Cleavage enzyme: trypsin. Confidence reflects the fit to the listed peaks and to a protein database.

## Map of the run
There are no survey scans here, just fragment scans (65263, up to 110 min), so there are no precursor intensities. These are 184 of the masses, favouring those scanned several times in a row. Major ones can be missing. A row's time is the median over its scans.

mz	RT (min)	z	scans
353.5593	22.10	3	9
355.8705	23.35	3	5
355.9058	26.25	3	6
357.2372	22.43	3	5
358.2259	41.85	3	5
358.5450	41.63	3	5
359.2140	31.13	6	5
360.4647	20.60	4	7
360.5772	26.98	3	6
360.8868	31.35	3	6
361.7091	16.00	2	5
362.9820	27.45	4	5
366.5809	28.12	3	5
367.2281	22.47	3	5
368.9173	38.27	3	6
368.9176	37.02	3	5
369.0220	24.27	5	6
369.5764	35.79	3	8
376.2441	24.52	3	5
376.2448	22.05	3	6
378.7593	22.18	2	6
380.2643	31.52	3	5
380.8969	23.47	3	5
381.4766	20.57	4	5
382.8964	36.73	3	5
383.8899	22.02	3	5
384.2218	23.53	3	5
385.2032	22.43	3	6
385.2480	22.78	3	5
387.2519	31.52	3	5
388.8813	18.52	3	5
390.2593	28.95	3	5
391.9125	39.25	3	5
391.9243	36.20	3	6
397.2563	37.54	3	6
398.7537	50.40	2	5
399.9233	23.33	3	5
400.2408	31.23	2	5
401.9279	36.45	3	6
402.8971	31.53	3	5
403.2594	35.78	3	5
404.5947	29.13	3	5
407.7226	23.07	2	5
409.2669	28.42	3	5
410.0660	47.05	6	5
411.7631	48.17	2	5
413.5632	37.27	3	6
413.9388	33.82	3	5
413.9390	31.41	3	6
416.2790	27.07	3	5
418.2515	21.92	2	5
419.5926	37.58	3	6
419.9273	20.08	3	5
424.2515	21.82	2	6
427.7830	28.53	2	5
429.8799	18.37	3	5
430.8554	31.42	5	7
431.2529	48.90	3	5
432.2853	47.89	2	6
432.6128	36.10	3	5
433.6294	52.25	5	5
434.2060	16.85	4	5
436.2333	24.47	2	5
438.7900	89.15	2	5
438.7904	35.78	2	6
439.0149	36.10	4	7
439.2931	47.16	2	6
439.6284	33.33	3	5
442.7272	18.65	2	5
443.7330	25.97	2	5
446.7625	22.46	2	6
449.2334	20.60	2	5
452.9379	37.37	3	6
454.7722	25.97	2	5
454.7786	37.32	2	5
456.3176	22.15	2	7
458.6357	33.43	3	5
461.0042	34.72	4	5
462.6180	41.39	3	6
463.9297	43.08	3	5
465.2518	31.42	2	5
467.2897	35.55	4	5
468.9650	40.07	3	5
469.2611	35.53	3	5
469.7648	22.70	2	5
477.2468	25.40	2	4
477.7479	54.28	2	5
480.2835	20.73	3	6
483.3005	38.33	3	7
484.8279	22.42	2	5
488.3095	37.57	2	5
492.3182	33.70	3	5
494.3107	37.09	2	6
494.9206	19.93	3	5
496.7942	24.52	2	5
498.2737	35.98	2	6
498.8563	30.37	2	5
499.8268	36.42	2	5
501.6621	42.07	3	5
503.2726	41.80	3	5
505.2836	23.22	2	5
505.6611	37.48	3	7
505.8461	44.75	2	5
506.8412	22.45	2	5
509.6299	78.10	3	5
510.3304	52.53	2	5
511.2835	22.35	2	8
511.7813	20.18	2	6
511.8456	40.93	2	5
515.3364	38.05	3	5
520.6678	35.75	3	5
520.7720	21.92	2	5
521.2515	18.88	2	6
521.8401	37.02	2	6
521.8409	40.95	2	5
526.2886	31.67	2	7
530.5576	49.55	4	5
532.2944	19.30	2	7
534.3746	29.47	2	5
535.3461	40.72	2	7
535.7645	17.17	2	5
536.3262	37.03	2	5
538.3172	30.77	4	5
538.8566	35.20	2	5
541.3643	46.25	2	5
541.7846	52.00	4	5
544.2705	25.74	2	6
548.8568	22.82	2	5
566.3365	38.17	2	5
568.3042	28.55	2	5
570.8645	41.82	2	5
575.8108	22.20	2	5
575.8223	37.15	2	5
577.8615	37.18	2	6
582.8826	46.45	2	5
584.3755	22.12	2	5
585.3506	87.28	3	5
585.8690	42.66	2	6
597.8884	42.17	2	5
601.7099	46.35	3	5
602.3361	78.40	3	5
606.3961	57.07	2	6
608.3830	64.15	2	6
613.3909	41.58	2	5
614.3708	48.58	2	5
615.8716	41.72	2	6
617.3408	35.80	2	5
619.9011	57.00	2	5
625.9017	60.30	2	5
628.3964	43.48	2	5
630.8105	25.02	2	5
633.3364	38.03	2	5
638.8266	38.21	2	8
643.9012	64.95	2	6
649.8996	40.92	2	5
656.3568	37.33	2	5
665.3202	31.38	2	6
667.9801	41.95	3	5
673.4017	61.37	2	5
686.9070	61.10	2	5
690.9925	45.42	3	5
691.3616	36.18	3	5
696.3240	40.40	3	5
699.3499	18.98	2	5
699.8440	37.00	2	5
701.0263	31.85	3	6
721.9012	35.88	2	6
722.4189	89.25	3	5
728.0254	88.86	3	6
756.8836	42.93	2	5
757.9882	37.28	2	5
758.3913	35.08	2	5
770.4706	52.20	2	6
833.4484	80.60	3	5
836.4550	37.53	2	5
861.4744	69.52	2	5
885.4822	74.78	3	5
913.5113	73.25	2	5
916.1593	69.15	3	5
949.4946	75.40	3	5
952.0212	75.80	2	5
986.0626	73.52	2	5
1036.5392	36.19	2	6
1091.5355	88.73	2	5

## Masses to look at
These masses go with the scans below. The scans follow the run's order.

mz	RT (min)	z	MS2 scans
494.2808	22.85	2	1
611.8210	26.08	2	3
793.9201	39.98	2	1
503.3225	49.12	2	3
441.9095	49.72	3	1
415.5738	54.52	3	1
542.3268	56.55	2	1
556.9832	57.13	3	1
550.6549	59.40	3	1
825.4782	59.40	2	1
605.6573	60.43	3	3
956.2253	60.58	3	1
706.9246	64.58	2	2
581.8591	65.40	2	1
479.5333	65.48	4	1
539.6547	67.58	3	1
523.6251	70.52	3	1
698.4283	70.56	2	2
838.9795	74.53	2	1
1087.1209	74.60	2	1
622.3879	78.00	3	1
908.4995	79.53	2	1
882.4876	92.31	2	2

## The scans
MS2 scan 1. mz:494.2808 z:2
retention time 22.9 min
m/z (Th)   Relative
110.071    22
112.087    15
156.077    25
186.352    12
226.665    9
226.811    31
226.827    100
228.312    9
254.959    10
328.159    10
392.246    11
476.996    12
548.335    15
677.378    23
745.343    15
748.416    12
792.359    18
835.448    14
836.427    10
Best match: no peptide assigned

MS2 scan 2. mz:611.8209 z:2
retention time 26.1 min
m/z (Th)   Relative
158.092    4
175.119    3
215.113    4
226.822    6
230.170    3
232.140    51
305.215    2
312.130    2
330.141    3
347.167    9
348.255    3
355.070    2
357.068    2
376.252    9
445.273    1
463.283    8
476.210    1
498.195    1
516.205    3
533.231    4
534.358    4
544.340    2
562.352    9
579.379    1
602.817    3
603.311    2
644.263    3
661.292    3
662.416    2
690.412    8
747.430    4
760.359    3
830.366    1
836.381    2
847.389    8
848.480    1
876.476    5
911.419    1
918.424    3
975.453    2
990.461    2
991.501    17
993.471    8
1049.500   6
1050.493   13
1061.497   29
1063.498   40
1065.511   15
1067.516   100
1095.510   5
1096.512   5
Best match: (tmtpro)-ASVQGEDGR (very high, 99%)
Annotation: y1 = 175.119 | y2 = 232.140 | y3 = 347.167 | y4 = 476.210 | y5 = 533.231 | y6 = 661.292 | y7 = 760.359 | y8 = 847.389 | b1 = 376.252 | b2 = 463.283 | b3 = 562.352 | b4 = 690.412 | b5 = 747.430 | b6 = 876.476 | b7 = 991.501 | y1-NH3 = 158.092 | y2-NH3 = 215.113 | y3-NH3 = 330.141 | y5-NH3 = 516.205 | y6-NH3 = 644.263 | y8-NH3 = 830.366 | b2-H2O = 445.273 | b3-H2O = 544.340 | a1 = 348.255 | a3 = 534.358 | a4 = 662.416 | a6 = 848.480 | precursor-H2O(2+) = 602.817 | precursor-NH3(2+) = 603.311 | tag ion = 305.215

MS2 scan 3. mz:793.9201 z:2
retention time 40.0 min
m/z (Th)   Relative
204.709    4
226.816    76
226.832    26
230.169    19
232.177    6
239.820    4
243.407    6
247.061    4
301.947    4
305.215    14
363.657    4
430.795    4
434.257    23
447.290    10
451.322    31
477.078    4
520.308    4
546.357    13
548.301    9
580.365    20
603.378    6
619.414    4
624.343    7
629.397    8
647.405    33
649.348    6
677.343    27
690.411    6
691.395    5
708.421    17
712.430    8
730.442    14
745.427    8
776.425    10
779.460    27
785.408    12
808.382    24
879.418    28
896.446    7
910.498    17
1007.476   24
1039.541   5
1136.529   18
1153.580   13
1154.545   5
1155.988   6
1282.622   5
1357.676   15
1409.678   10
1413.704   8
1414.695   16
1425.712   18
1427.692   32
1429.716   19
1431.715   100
Best match: (tmtpro)-ENEMAQEK(tmtpro) (very high, 99%)
Annotation: y1 = 451.322 | y2 = 580.365 | y3 = 708.421 | y4 = 779.460 | y5 = 910.498 | y6 = 1039.541 | y7 = 1153.580 | b1 = 434.257 | b2 = 548.301 | b3 = 677.343 | b4 = 808.382 | b5 = 879.418 | b6 = 1007.476 | b7 = 1136.529 | y3-H2O = 690.411 | y3-NH3 = 691.395 | a2 = 520.308 | a3 = 649.348 | precursor-NH3(2+) = 785.408 | tag ion = 305.215

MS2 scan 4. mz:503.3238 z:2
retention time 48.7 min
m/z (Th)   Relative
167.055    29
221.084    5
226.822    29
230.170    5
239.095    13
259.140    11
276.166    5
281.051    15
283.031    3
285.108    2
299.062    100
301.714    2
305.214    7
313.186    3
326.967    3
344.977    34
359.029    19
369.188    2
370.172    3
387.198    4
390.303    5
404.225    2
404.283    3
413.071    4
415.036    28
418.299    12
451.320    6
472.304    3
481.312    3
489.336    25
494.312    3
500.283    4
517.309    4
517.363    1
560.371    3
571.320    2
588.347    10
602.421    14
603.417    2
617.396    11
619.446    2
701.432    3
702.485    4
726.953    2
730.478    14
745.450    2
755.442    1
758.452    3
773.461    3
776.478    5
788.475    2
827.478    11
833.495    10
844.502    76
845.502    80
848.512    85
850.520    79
Best match: (tmtpro)-LAAGITR (low, 45%) / (tmtpro)-LAAGLTR (low, 45%)
I/L variants: identical fragment masses.
Annotation under the best match: y2 = 276.166 | y5 = 517.309 | y6 = 588.347 | b1 = 418.299 | b2 = 489.336 | b3 = 560.371 | b4 = 617.396 | b5 = 730.478 | y2-NH3 = 259.140 | y5-NH3 = 500.283 | y6-NH3 = 571.320 | a1 = 390.303 | a5 = 702.485 | precursor-H2O(2+) = 494.312 | tag ion = 305.214

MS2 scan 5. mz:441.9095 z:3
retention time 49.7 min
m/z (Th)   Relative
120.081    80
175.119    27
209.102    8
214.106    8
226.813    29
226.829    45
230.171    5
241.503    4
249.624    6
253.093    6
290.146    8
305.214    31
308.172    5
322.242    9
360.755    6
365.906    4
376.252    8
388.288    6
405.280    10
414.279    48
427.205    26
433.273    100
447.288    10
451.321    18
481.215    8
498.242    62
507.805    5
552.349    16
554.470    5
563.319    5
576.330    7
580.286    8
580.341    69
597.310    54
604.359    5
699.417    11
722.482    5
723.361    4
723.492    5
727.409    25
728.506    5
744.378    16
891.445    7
Best match: (tmtpro)-QFFVAHDR (very high, 99%)
Annotation: y1 = 175.119 | y2 = 290.146 | y3 = 427.205 | y3(2+) = 214.106 | y4 = 498.242 | y4(2+) = 249.624 | y5 = 597.310 | y6 = 744.378 | y7 = 891.445 | b1 = 433.273 | b2 = 580.341 | b3 = 727.409 | y4-NH3 = 481.215 | y5-NH3 = 580.286 | b2-NH3 = 563.319 | a1 = 405.280 | a2 = 552.349 | a3 = 699.417 | int(AH) = 209.102 | int(HD) = 253.093 | int(VAH) = 308.172 | immonium F = 120.081 | tag ion = 305.214

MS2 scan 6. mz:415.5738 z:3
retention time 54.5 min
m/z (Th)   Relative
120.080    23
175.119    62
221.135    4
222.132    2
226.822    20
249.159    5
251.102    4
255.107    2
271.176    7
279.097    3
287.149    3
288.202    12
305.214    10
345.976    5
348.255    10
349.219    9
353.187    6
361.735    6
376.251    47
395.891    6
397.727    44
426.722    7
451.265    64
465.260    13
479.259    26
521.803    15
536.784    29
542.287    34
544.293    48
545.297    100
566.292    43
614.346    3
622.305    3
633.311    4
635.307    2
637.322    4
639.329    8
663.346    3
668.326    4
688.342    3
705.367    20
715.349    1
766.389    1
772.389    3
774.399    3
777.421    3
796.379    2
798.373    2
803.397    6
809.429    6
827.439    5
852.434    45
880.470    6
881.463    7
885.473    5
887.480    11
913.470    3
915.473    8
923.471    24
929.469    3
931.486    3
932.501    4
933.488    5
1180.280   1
Best match: (tmtpro)-AFRDYLR (very high, 98%)
Annotation: y1 = 175.119 | y2 = 288.202 | y3 = 451.265 | y4 = 566.292 | b1 = 376.251 | b4(2+) = 397.727 | b5(2+) = 479.259 | y2-NH3 = 271.176 | y5-NH3 = 705.367 | y5-NH3(2+) = 353.187 | y6-NH3 = 852.434 | y6-NH3(2+) = 426.722 | b4-NH3 = 777.421 | a1 = 348.255 | int(DY-CO) = 251.102 | int(DY) = 279.097 | immonium F = 120.080 | tag ion = 305.214

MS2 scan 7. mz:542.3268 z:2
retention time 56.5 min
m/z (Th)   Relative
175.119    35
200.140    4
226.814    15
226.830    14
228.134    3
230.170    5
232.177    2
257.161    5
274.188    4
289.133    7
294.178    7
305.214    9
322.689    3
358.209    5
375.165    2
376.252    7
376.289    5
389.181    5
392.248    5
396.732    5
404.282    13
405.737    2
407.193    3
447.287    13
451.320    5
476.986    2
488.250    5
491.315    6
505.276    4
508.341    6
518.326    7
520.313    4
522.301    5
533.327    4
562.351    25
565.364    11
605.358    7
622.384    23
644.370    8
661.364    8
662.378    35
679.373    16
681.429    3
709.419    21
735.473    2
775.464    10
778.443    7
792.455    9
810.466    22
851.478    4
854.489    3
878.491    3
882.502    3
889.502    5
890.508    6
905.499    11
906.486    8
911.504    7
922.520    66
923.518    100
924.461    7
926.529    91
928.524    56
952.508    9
Best match: (tmtpro)-VSAFTVR (very high, 98%)
Annotation: y1 = 175.119 | y2 = 274.188 | y4 = 522.301 | b1 = 404.282 | b2 = 491.315 | b3 = 562.351 | b4 = 709.419 | b5 = 810.466 | y2-NH3 = 257.161 | y3-NH3 = 358.209 | y4-NH3 = 505.276 | b5-H2O = 792.455 | a1 = 376.289 | a4 = 681.429 | precursor-H2O(2+) = 533.327 | int(SAFT) = 407.193 | tag ion = 305.214
Likely interfering peptide: (tmtpro)-AAASGLNLGGGK(tmtpro)/3 at m/z 541.99, with b2 = 447.287 | y1 = 451.320 | y2 = 508.341 | b3 = 518.326 | y3 = 565.364 | b4 = 605.358 | y4 = 622.384 | b5 = 662.378 | b6 = 775.464 | b7 = 889.502

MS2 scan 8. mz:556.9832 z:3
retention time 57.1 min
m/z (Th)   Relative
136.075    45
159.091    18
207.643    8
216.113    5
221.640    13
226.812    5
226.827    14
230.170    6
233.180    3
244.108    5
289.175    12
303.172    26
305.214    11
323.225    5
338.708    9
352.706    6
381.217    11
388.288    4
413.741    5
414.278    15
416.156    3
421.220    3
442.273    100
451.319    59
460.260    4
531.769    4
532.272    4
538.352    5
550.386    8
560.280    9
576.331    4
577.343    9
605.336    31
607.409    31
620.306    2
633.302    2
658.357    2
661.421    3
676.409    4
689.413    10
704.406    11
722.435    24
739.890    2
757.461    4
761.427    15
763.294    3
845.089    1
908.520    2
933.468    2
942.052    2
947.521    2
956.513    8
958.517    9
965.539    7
Best match: (tmtpro)-HYVGWDGVK(tmtpro) (very high, 99%)
Annotation: y1 = 451.319 | y2 = 550.386 | y3 = 607.409 | y4 = 722.435 | y5 = 908.520 | y6 = 965.539 | b1 = 442.273 | b1(2+) = 221.640 | b2 = 605.336 | b2(2+) = 303.172 | b3 = 704.406 | b3(2+) = 352.706 | b4 = 761.427 | b4(2+) = 381.217 | b6(2+) = 531.769 | b7(2+) = 560.280 | a1 = 414.278 | a2 = 577.343 | a3 = 676.409 | int(GW-CO) = 216.113 | int(GW) = 244.108 | int(GWDG) = 416.156 | immonium Y = 136.075 | immonium W = 159.091 | tag ion = 305.214 | b6(2+) isotope = 532.272

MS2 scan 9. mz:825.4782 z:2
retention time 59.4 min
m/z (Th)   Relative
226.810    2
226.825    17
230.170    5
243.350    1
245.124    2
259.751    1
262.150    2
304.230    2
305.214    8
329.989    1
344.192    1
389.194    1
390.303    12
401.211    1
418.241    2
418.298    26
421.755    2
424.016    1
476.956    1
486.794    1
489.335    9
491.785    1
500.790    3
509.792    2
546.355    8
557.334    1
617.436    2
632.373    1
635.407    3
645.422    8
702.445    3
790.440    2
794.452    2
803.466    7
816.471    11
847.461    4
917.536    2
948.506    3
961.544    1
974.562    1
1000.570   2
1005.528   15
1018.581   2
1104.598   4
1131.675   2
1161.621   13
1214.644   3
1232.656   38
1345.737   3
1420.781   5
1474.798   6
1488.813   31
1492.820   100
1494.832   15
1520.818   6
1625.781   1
Best match: (tmtpro)-IAGVGTGGTLTGVSR (very high, 99%)
Annotation: y2 = 262.150 | y4 = 418.241 | y6 = 632.373 | y8 = 790.440 | y9 = 847.461 | y10 = 948.506 | y11 = 1005.528 | y12 = 1104.598 | y13 = 1161.621 | y14 = 1232.656 | b1 = 418.298 | b2 = 489.335 | b3 = 546.355 | b4 = 645.422 | b5 = 702.445 | b8 = 917.536 | b9 = 1018.581 | b10 = 1131.675 | y2-NH3 = 245.124 | y3-NH3 = 344.192 | y4-NH3 = 401.211 | y14-H2O = 1214.644 | b9-H2O = 1000.570 | a1 = 390.303 | precursor-H2O(2+) = 816.471 | tag ion = 305.214

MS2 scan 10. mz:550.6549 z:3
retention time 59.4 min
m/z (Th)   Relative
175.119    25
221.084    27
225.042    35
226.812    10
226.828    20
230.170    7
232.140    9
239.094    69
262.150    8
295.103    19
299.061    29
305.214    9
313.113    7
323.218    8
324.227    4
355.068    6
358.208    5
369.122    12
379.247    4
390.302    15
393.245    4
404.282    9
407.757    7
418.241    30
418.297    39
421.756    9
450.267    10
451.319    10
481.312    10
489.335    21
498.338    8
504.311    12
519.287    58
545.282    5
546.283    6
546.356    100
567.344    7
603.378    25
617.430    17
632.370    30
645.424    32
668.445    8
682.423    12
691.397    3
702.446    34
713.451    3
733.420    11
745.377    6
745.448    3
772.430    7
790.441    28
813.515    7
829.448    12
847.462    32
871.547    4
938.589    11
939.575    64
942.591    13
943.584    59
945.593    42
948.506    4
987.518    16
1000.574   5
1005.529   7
The same neutral mass as scan 9, at another charge and at about the same time. Recurring here: scan 9's b5, y2, y4, y6, y8, y9, y10 and y11.
Best match: (tmtpro)-IAGVGTGGTLTGVSR (very high, 99%)
Annotation: y1 = 175.119 | y2 = 262.150 | y4 = 418.241 | y5 = 519.287 | y6 = 632.370 | y7 = 733.420 | y8 = 790.441 | y9 = 847.462 | y10 = 948.506 | y11 = 1005.529 | b1 = 418.297 | b2 = 489.335 | b3 = 546.356 | b4 = 645.424 | b5 = 702.446 | y7-H2O(2+) = 358.208 | y8-H2O = 772.430 | y9-H2O = 829.448 | y11-H2O = 987.518 | b9-H2O = 1000.574 | a1 = 390.302 | a4 = 617.430 | tag ion = 305.214

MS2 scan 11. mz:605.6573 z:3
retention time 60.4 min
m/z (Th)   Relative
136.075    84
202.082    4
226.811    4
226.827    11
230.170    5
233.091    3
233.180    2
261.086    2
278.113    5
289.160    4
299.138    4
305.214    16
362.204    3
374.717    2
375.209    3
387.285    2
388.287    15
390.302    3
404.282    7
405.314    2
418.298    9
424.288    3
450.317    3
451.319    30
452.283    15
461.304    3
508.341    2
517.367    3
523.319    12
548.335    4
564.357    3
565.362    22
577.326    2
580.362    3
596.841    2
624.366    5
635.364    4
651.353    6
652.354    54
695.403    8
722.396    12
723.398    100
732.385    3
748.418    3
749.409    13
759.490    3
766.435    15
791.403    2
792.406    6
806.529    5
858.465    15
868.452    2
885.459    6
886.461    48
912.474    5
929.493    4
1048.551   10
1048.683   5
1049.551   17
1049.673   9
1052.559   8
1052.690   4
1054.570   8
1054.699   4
Best match: (tmtpro)-FAEAYYNSNK(tmtpro) (very high, 99%)
Annotation: y1 = 451.319 | y2 = 565.362 | y4 = 766.435 | y5 = 929.493 | b1 = 452.283 | b2 = 523.319 | b4 = 723.398 | b5 = 886.461 | y2-NH3 = 548.335 | y3-NH3 = 635.364 | y4-H2O = 748.418 | y4-NH3 = 749.409 | y4-H2O(2+) = 374.717 | y4-NH3(2+) = 375.209 | y5-NH3 = 912.474 | b5-H2O = 868.452 | a1 = 424.288 | a3 = 624.366 | a4 = 695.403 | a5 = 858.465 | int(NS) = 202.082 | int(YN) = 278.113 | immonium Y = 136.075 | tag ion = 305.214

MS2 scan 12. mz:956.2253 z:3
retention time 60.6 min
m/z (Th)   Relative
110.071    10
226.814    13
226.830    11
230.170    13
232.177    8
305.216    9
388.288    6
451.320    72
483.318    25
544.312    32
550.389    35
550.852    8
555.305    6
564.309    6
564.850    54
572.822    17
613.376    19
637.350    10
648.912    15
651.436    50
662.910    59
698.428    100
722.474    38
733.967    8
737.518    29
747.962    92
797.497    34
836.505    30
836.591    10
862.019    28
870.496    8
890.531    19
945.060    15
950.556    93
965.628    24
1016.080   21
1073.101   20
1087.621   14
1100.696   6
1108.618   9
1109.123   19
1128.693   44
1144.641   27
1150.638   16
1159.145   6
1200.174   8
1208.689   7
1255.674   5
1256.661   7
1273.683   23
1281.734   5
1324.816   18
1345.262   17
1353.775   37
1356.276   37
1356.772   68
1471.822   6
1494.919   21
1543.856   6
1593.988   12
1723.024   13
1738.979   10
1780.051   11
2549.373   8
Best match: (tmtpro)-K(tmtpro)VEYPVAVVEGHNNATVK(tmtpro) (very high, 99%)
Annotation: y1 = 451.320 | y2 = 550.389 | y3 = 651.436 | y4 = 722.474 | y6 = 950.556 | y7 = 1087.621 | y7(2+) = 544.312 | y8 = 1144.641 | y8(2+) = 572.822 | y9 = 1273.683 | y9(2+) = 637.350 | y11 = 1471.822 | y14 = 1738.979 | b1 = 737.518 | b2 = 836.591 | b3 = 965.628 | b3(2+) = 483.318 | b4 = 1128.693 | b4(2+) = 564.850 | b5(2+) = 613.376 | b6 = 1324.816 | b6(2+) = 662.910 | b7(2+) = 698.428 | b8 = 1494.919 | b8(2+) = 747.962 | b9 = 1593.988 | b9(2+) = 797.497 | b10 = 1723.024 | b10(2+) = 862.019 | b11 = 1780.051 | b11(2+) = 890.531 | b13(2+) = 1016.080 | b14(2+) = 1073.101 | b15(2+) = 1108.618 | b16(2+) = 1159.145 | b17(2+) = 1208.689 | y8-NH3(2+) = 564.309 | y9-H2O = 1255.674 | y9-NH3 = 1256.661 | b16-NH3(2+) = 1150.638 | b17-NH3(2+) = 1200.174 | a4 = 1100.696 | immonium H = 110.071 | tag ion = 305.216 | b15(2+) isotope = 1109.123

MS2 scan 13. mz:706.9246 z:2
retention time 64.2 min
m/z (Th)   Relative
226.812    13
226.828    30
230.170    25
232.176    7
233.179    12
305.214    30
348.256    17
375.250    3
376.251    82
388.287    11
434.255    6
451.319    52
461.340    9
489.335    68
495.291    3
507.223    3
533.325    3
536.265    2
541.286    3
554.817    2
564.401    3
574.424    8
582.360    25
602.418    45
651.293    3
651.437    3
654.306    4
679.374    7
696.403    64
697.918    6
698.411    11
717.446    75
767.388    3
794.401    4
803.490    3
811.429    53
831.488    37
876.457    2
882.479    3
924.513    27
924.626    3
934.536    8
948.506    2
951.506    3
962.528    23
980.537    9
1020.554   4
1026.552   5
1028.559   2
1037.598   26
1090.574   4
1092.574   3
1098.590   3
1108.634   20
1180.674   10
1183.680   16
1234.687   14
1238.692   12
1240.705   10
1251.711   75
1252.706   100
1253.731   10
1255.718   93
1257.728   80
Best match: (tmtpro)-ALIDNMK(tmtpro) (very high, 99%)
Annotation: y1 = 451.319 | y2 = 582.360 | y3 = 696.403 | y4 = 811.429 | y5 = 924.513 | y6 = 1037.598 | b1 = 376.251 | b2 = 489.335 | b3 = 602.418 | b4 = 717.446 | b5 = 831.488 | b6 = 962.528 | y3-NH3 = 679.374 | y4-NH3 = 794.401 | a1 = 348.256 | a2 = 461.340 | a3 = 574.424 | a5 = 803.490 | a6 = 934.536 | precursor-H2O(2+) = 697.918 | precursor-NH3(2+) = 698.411 | tag ion = 305.214

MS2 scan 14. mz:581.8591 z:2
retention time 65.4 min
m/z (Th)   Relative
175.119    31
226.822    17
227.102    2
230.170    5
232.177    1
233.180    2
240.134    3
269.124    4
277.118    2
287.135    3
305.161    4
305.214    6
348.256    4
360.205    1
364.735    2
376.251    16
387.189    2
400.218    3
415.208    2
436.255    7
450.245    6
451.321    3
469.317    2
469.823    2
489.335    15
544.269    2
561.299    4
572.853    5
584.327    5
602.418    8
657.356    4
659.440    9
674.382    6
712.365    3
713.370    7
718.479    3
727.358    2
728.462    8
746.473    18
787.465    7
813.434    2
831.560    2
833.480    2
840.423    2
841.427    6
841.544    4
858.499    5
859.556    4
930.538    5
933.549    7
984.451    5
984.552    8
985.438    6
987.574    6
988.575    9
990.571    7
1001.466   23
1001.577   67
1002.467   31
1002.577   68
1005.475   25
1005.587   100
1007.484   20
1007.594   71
Best match: (tmtpro)-AILGSLER (very high, 99%)
Annotation: y1 = 175.119 | y5 = 561.299 | y6 = 674.382 | y7 = 787.465 | b1 = 376.251 | b2 = 489.335 | b3 = 602.418 | b4 = 659.440 | b5 = 746.473 | b6 = 859.556 | y2-NH3 = 287.135 | y3-NH3 = 400.218 | y5-NH3 = 544.269 | y6-NH3 = 657.356 | b5-H2O = 728.462 | b6-H2O = 841.544 | a1 = 348.256 | a5 = 718.479 | a6 = 831.560 | precursor-H2O(2+) = 572.853 | int(GSLE) = 387.189 | tag ion = 305.214

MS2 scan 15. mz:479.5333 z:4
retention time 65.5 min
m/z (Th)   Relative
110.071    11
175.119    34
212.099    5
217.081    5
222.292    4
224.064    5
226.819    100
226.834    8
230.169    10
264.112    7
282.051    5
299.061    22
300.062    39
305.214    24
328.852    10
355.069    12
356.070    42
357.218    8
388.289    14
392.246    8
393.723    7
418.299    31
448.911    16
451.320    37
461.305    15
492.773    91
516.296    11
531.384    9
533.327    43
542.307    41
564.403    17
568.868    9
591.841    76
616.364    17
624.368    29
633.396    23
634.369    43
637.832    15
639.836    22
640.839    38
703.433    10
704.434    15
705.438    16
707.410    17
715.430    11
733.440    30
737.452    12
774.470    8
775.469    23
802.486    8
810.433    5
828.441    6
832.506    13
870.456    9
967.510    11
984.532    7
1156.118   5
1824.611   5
Best match: (tmtpro)-LDTVVVPTNRPMIR (very high, 99%)
Annotation: y1 = 175.119 | y4 = 516.296 | y6(2+) = 393.723 | y8 = 984.532 | y8(2+) = 492.773 | y8(3+) = 328.852 | y9(2+) = 542.307 | y10(2+) = 591.841 | b1 = 418.299 | b2 = 533.327 | b3 = 634.369 | b4 = 733.440 | b5 = 832.506 | y7-NH3 = 870.456 | y8-NH3 = 967.510 | b3-H2O = 616.364 | b4-H2O = 715.430 | int(DT) = 217.081 | tag ion = 305.214

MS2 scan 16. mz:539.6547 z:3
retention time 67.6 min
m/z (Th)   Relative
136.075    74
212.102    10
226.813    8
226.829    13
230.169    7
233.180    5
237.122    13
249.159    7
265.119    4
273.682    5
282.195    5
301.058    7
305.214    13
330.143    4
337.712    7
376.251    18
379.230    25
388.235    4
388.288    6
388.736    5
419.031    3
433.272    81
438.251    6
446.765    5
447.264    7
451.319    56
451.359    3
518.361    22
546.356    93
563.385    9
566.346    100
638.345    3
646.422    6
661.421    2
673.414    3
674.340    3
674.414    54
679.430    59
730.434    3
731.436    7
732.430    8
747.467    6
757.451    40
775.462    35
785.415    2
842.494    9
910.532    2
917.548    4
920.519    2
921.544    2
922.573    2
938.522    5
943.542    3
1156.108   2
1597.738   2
Best match: (tmtpro)-AGLQTYLDK(tmtpro) (very high, 99%)
Annotation: y1 = 451.319 | y2 = 566.346 | y3 = 679.430 | y4 = 842.494 | y5 = 943.542 | b1 = 376.251 | b2 = 433.272 | b3 = 546.356 | b4 = 674.414 | b5 = 775.462 | b6 = 938.522 | y3-H2O = 661.421 | b5-H2O = 757.451 | b6-H2O = 920.519 | a3 = 518.361 | a4 = 646.422 | a5 = 747.467 | a6 = 910.532 | int(TY-CO) = 237.122 | int(TY) = 265.119 | immonium Y = 136.075 | tag ion = 305.214

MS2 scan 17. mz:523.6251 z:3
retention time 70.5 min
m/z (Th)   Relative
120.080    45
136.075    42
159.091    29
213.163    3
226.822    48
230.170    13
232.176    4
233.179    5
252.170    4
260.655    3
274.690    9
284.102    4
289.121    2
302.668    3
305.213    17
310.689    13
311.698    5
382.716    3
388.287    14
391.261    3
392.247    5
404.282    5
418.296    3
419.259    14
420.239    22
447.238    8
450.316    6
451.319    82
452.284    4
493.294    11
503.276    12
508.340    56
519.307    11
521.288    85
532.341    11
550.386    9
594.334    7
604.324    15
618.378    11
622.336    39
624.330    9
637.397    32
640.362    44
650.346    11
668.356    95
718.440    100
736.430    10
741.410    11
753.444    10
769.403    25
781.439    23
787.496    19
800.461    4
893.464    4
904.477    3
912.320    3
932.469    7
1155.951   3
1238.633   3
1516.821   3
Best match: (tmtpro)-SETFYWK(tmtpro) (very high, 99%)
Annotation: y1 = 451.319 | y2 = 637.397 | y3 = 800.461 | b1 = 392.247 | b2 = 521.288 | b3 = 622.336 | b4 = 769.403 | b5 = 932.469 | y2-NH3(2+) = 310.689 | b2-H2O = 503.276 | b3-H2O = 604.324 | a2 = 493.294 | a4 = 741.410 | a5 = 904.477 | immonium F = 120.080 | immonium Y = 136.075 | immonium W = 159.091 | tag ion = 305.213

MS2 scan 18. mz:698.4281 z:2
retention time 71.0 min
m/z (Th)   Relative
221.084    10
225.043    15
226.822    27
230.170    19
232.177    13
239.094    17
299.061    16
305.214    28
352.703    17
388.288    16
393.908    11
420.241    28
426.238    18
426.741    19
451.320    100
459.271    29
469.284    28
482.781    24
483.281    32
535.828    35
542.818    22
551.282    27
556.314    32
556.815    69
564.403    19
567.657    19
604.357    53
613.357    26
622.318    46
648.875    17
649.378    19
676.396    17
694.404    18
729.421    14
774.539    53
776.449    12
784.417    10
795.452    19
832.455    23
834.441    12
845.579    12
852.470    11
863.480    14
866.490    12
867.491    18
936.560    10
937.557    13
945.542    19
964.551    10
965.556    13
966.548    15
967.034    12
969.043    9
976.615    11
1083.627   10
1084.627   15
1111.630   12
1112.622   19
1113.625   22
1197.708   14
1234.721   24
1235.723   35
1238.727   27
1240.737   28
Best match: (tmtpro)-DMAPLLK(tmtpro) (moderate, 70%) / (tmtpro)-DMAPILK(tmtpro) (very low, 30%)
I/L variants: identical fragment masses.
Annotation under the best match: y1 = 451.320 | y2 = 564.403 | y4 = 774.539 | y5 = 845.579 | y6 = 976.615 | b1 = 420.241 | b2 = 551.282 | b3 = 622.318 | b5 = 832.455 | b6 = 945.542 | tag ion = 305.214
Likely interfering peptide: (tmtpro)-RNEFIFIATNEK(tmtpro)/3 at m/z 697.40, with y3 = 694.404 | y4 = 795.452 | y5 = 866.490 | b5 = 964.551

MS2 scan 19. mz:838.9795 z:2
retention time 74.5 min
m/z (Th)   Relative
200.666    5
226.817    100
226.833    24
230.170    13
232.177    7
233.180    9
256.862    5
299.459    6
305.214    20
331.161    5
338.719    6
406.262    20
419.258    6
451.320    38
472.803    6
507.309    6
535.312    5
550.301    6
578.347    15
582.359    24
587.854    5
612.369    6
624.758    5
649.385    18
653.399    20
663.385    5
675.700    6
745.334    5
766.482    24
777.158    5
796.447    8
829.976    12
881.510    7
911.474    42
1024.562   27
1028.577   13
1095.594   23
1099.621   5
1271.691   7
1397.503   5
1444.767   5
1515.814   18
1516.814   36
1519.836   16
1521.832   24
Best match: (tmtpro)-TTAAFDLAMK(tmtpro) (very high, 99%)
Annotation: y1 = 451.320 | y2 = 582.359 | y3 = 653.399 | y4 = 766.482 | y5 = 881.510 | y6 = 1028.577 | y7 = 1099.621 | y9 = 1271.691 | b1 = 406.262 | b2 = 507.309 | b3 = 578.347 | b4 = 649.385 | b5 = 796.447 | b6 = 911.474 | b7 = 1024.562 | b8 = 1095.594 | precursor-H2O(2+) = 829.976 | tag ion = 305.214

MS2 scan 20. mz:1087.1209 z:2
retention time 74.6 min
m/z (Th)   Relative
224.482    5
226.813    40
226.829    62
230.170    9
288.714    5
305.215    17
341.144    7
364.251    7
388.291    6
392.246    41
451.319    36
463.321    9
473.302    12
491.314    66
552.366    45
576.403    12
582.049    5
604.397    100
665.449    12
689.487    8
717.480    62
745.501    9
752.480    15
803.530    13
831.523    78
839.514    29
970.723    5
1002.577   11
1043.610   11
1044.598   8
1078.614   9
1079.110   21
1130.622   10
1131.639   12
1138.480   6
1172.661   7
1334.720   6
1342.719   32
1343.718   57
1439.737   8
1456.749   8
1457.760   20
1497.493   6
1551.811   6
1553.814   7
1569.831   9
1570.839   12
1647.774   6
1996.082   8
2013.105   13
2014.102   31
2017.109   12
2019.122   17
Best match: (tmtpro)-SVILNPDQYSSLTK(tmtpro) (very high, 99%)
Annotation: y1 = 451.319 | y2 = 552.366 | y3 = 665.449 | y4 = 752.480 | y5 = 839.514 | y6 = 1002.577 | y9 = 1342.719 | y10 = 1456.749 | y11 = 1569.831 | b1 = 392.246 | b2 = 491.314 | b3 = 604.397 | b4 = 717.480 | b5 = 831.523 | b7 = 1043.610 | b9 = 1334.720 | y10-NH3 = 1439.737 | b2-H2O = 473.302 | a1 = 364.251 | a2 = 463.321 | a3 = 576.403 | a4 = 689.487 | a5 = 803.530 | precursor-NH3(2+) = 1078.614 | int(PDQ) = 341.144 | tag ion = 305.215 | precursor-NH3(2+) isotope = 1079.110 | y11 isotope = 1570.839

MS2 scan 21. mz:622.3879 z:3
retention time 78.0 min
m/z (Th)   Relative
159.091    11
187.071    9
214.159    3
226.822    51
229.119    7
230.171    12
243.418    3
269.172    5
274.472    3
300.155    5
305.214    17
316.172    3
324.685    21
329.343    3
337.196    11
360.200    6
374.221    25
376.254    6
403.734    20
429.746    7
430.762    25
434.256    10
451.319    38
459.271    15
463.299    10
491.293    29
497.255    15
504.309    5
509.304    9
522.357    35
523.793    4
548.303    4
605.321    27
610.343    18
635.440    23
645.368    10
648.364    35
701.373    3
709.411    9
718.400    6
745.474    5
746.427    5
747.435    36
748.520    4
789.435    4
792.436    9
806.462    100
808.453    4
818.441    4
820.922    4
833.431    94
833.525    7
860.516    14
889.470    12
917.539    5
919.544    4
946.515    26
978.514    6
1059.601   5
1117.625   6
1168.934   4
Best match: (tmtpro)-TNQVLGQALLAK(tmtpro) selected as M+1 (high, 90%) / (tmtpro)-TNQVLGQ(deam)ALLAK(tmtpro) (very low, 5%)
Either deamidation, or the instrument picked a heavier isotope.
Annotation under the best match: y1 = 451.319 | y2 = 522.357 | y3 = 635.440 | y4 = 748.520 | b3 = 648.364 | b4 = 747.435 | b5 = 860.516 | b6 = 917.539 | tag ion = 305.214

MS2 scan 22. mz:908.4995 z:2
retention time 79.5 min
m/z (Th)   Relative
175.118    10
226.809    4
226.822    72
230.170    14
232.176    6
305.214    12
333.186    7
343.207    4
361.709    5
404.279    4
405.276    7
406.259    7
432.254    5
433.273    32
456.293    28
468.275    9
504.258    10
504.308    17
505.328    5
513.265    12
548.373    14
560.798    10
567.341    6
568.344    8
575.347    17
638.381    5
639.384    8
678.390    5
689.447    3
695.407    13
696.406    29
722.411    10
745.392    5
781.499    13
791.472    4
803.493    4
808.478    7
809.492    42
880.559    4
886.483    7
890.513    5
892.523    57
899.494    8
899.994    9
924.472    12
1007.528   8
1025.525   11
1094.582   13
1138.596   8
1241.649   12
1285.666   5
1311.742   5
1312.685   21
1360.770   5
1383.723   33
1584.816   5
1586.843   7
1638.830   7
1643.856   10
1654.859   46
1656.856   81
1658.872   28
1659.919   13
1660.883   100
Best match: (tmtpro)-QAAFSDTIFVVGTR (very high, 99%)
Annotation: y1 = 175.118 | y3 = 333.186 | y4 = 432.254 | y6 = 678.390 | y7 = 791.472 | y8 = 892.523 | y10 = 1094.582 | y11 = 1241.649 | y12 = 1312.685 | y13 = 1383.723 | b1 = 433.273 | b2 = 504.308 | b3 = 575.347 | b4 = 722.411 | b6 = 924.472 | b7 = 1025.525 | b8 = 1138.596 | b9 = 1285.666 | a1 = 405.276 | precursor-H2O(2+) = 899.494 | precursor-NH3(2+) = 899.994 | tag ion = 305.214

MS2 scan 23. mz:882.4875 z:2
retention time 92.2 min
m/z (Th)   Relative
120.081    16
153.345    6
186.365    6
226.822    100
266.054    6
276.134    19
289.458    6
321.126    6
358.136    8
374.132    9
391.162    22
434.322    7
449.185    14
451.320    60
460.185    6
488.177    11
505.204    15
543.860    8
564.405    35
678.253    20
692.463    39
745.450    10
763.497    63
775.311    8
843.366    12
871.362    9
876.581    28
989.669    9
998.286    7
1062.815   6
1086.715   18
Best match: (ac)-MFQDNPLLAQLK(tmtpro) (very high, 99%)
Annotation: y1 = 451.320 | y2 = 564.405 | y3 = 692.463 | y4 = 763.497 | y5 = 876.581 | y6 = 989.669 | y7 = 1086.715 | y7(2+) = 543.860 | b2 = 321.126 | b3 = 449.185 | b5 = 678.253 | b6 = 775.311 | b7-NH3 = 871.362 | int(FQ) = 276.134 | int(QDN) = 358.136 | int(FQD) = 391.162 | int(FQDN) = 505.204 | immonium F = 120.081

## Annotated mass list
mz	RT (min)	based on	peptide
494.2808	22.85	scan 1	no label
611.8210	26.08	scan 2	(tmtpro)-ASVQGEDGR
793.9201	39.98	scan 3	(tmtpro)-ENEMAQEK(tmtpro)
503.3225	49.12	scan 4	(tmtpro)-LAAGITR (I or L uncertain)
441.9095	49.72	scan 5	(tmtpro)-QFFVAHDR
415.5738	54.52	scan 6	(tmtpro)-AFRDYLR
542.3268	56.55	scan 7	(tmtpro)-VSAFTVR
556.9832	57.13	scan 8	(tmtpro)-HYVGWDGVK(tmtpro)
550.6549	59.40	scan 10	(tmtpro)-IAGVGTGGTLTGVSR
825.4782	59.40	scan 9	(tmtpro)-IAGVGTGGTLTGVSR
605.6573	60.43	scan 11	(tmtpro)-FAEAYYNSNK(tmtpro)
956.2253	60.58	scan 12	(tmtpro)-K(tmtpro)VEYPVAVVEGHNNATVK(tmtpro)
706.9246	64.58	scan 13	(tmtpro)-ALIDNMK(tmtpro)
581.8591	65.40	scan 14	(tmtpro)-AILGSLER
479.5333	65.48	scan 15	(tmtpro)-LDTVVVPTNRPMIR
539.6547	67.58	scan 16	(tmtpro)-AGLQTYLDK(tmtpro)
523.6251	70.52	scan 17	(tmtpro)-SETFYWK(tmtpro)
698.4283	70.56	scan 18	(tmtpro)-DMAPLLK(tmtpro) (I or L uncertain)
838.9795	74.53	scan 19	(tmtpro)-TTAAFDLAMK(tmtpro)
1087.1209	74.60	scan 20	(tmtpro)-SVILNPDQYSSLTK(tmtpro)
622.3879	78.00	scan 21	(tmtpro)-TNQVLGQALLAK(tmtpro) selected as M+1
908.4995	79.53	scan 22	(tmtpro)-QAAFSDTIFVVGTR
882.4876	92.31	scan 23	(ac)-MFQDNPLLAQLK(tmtpro)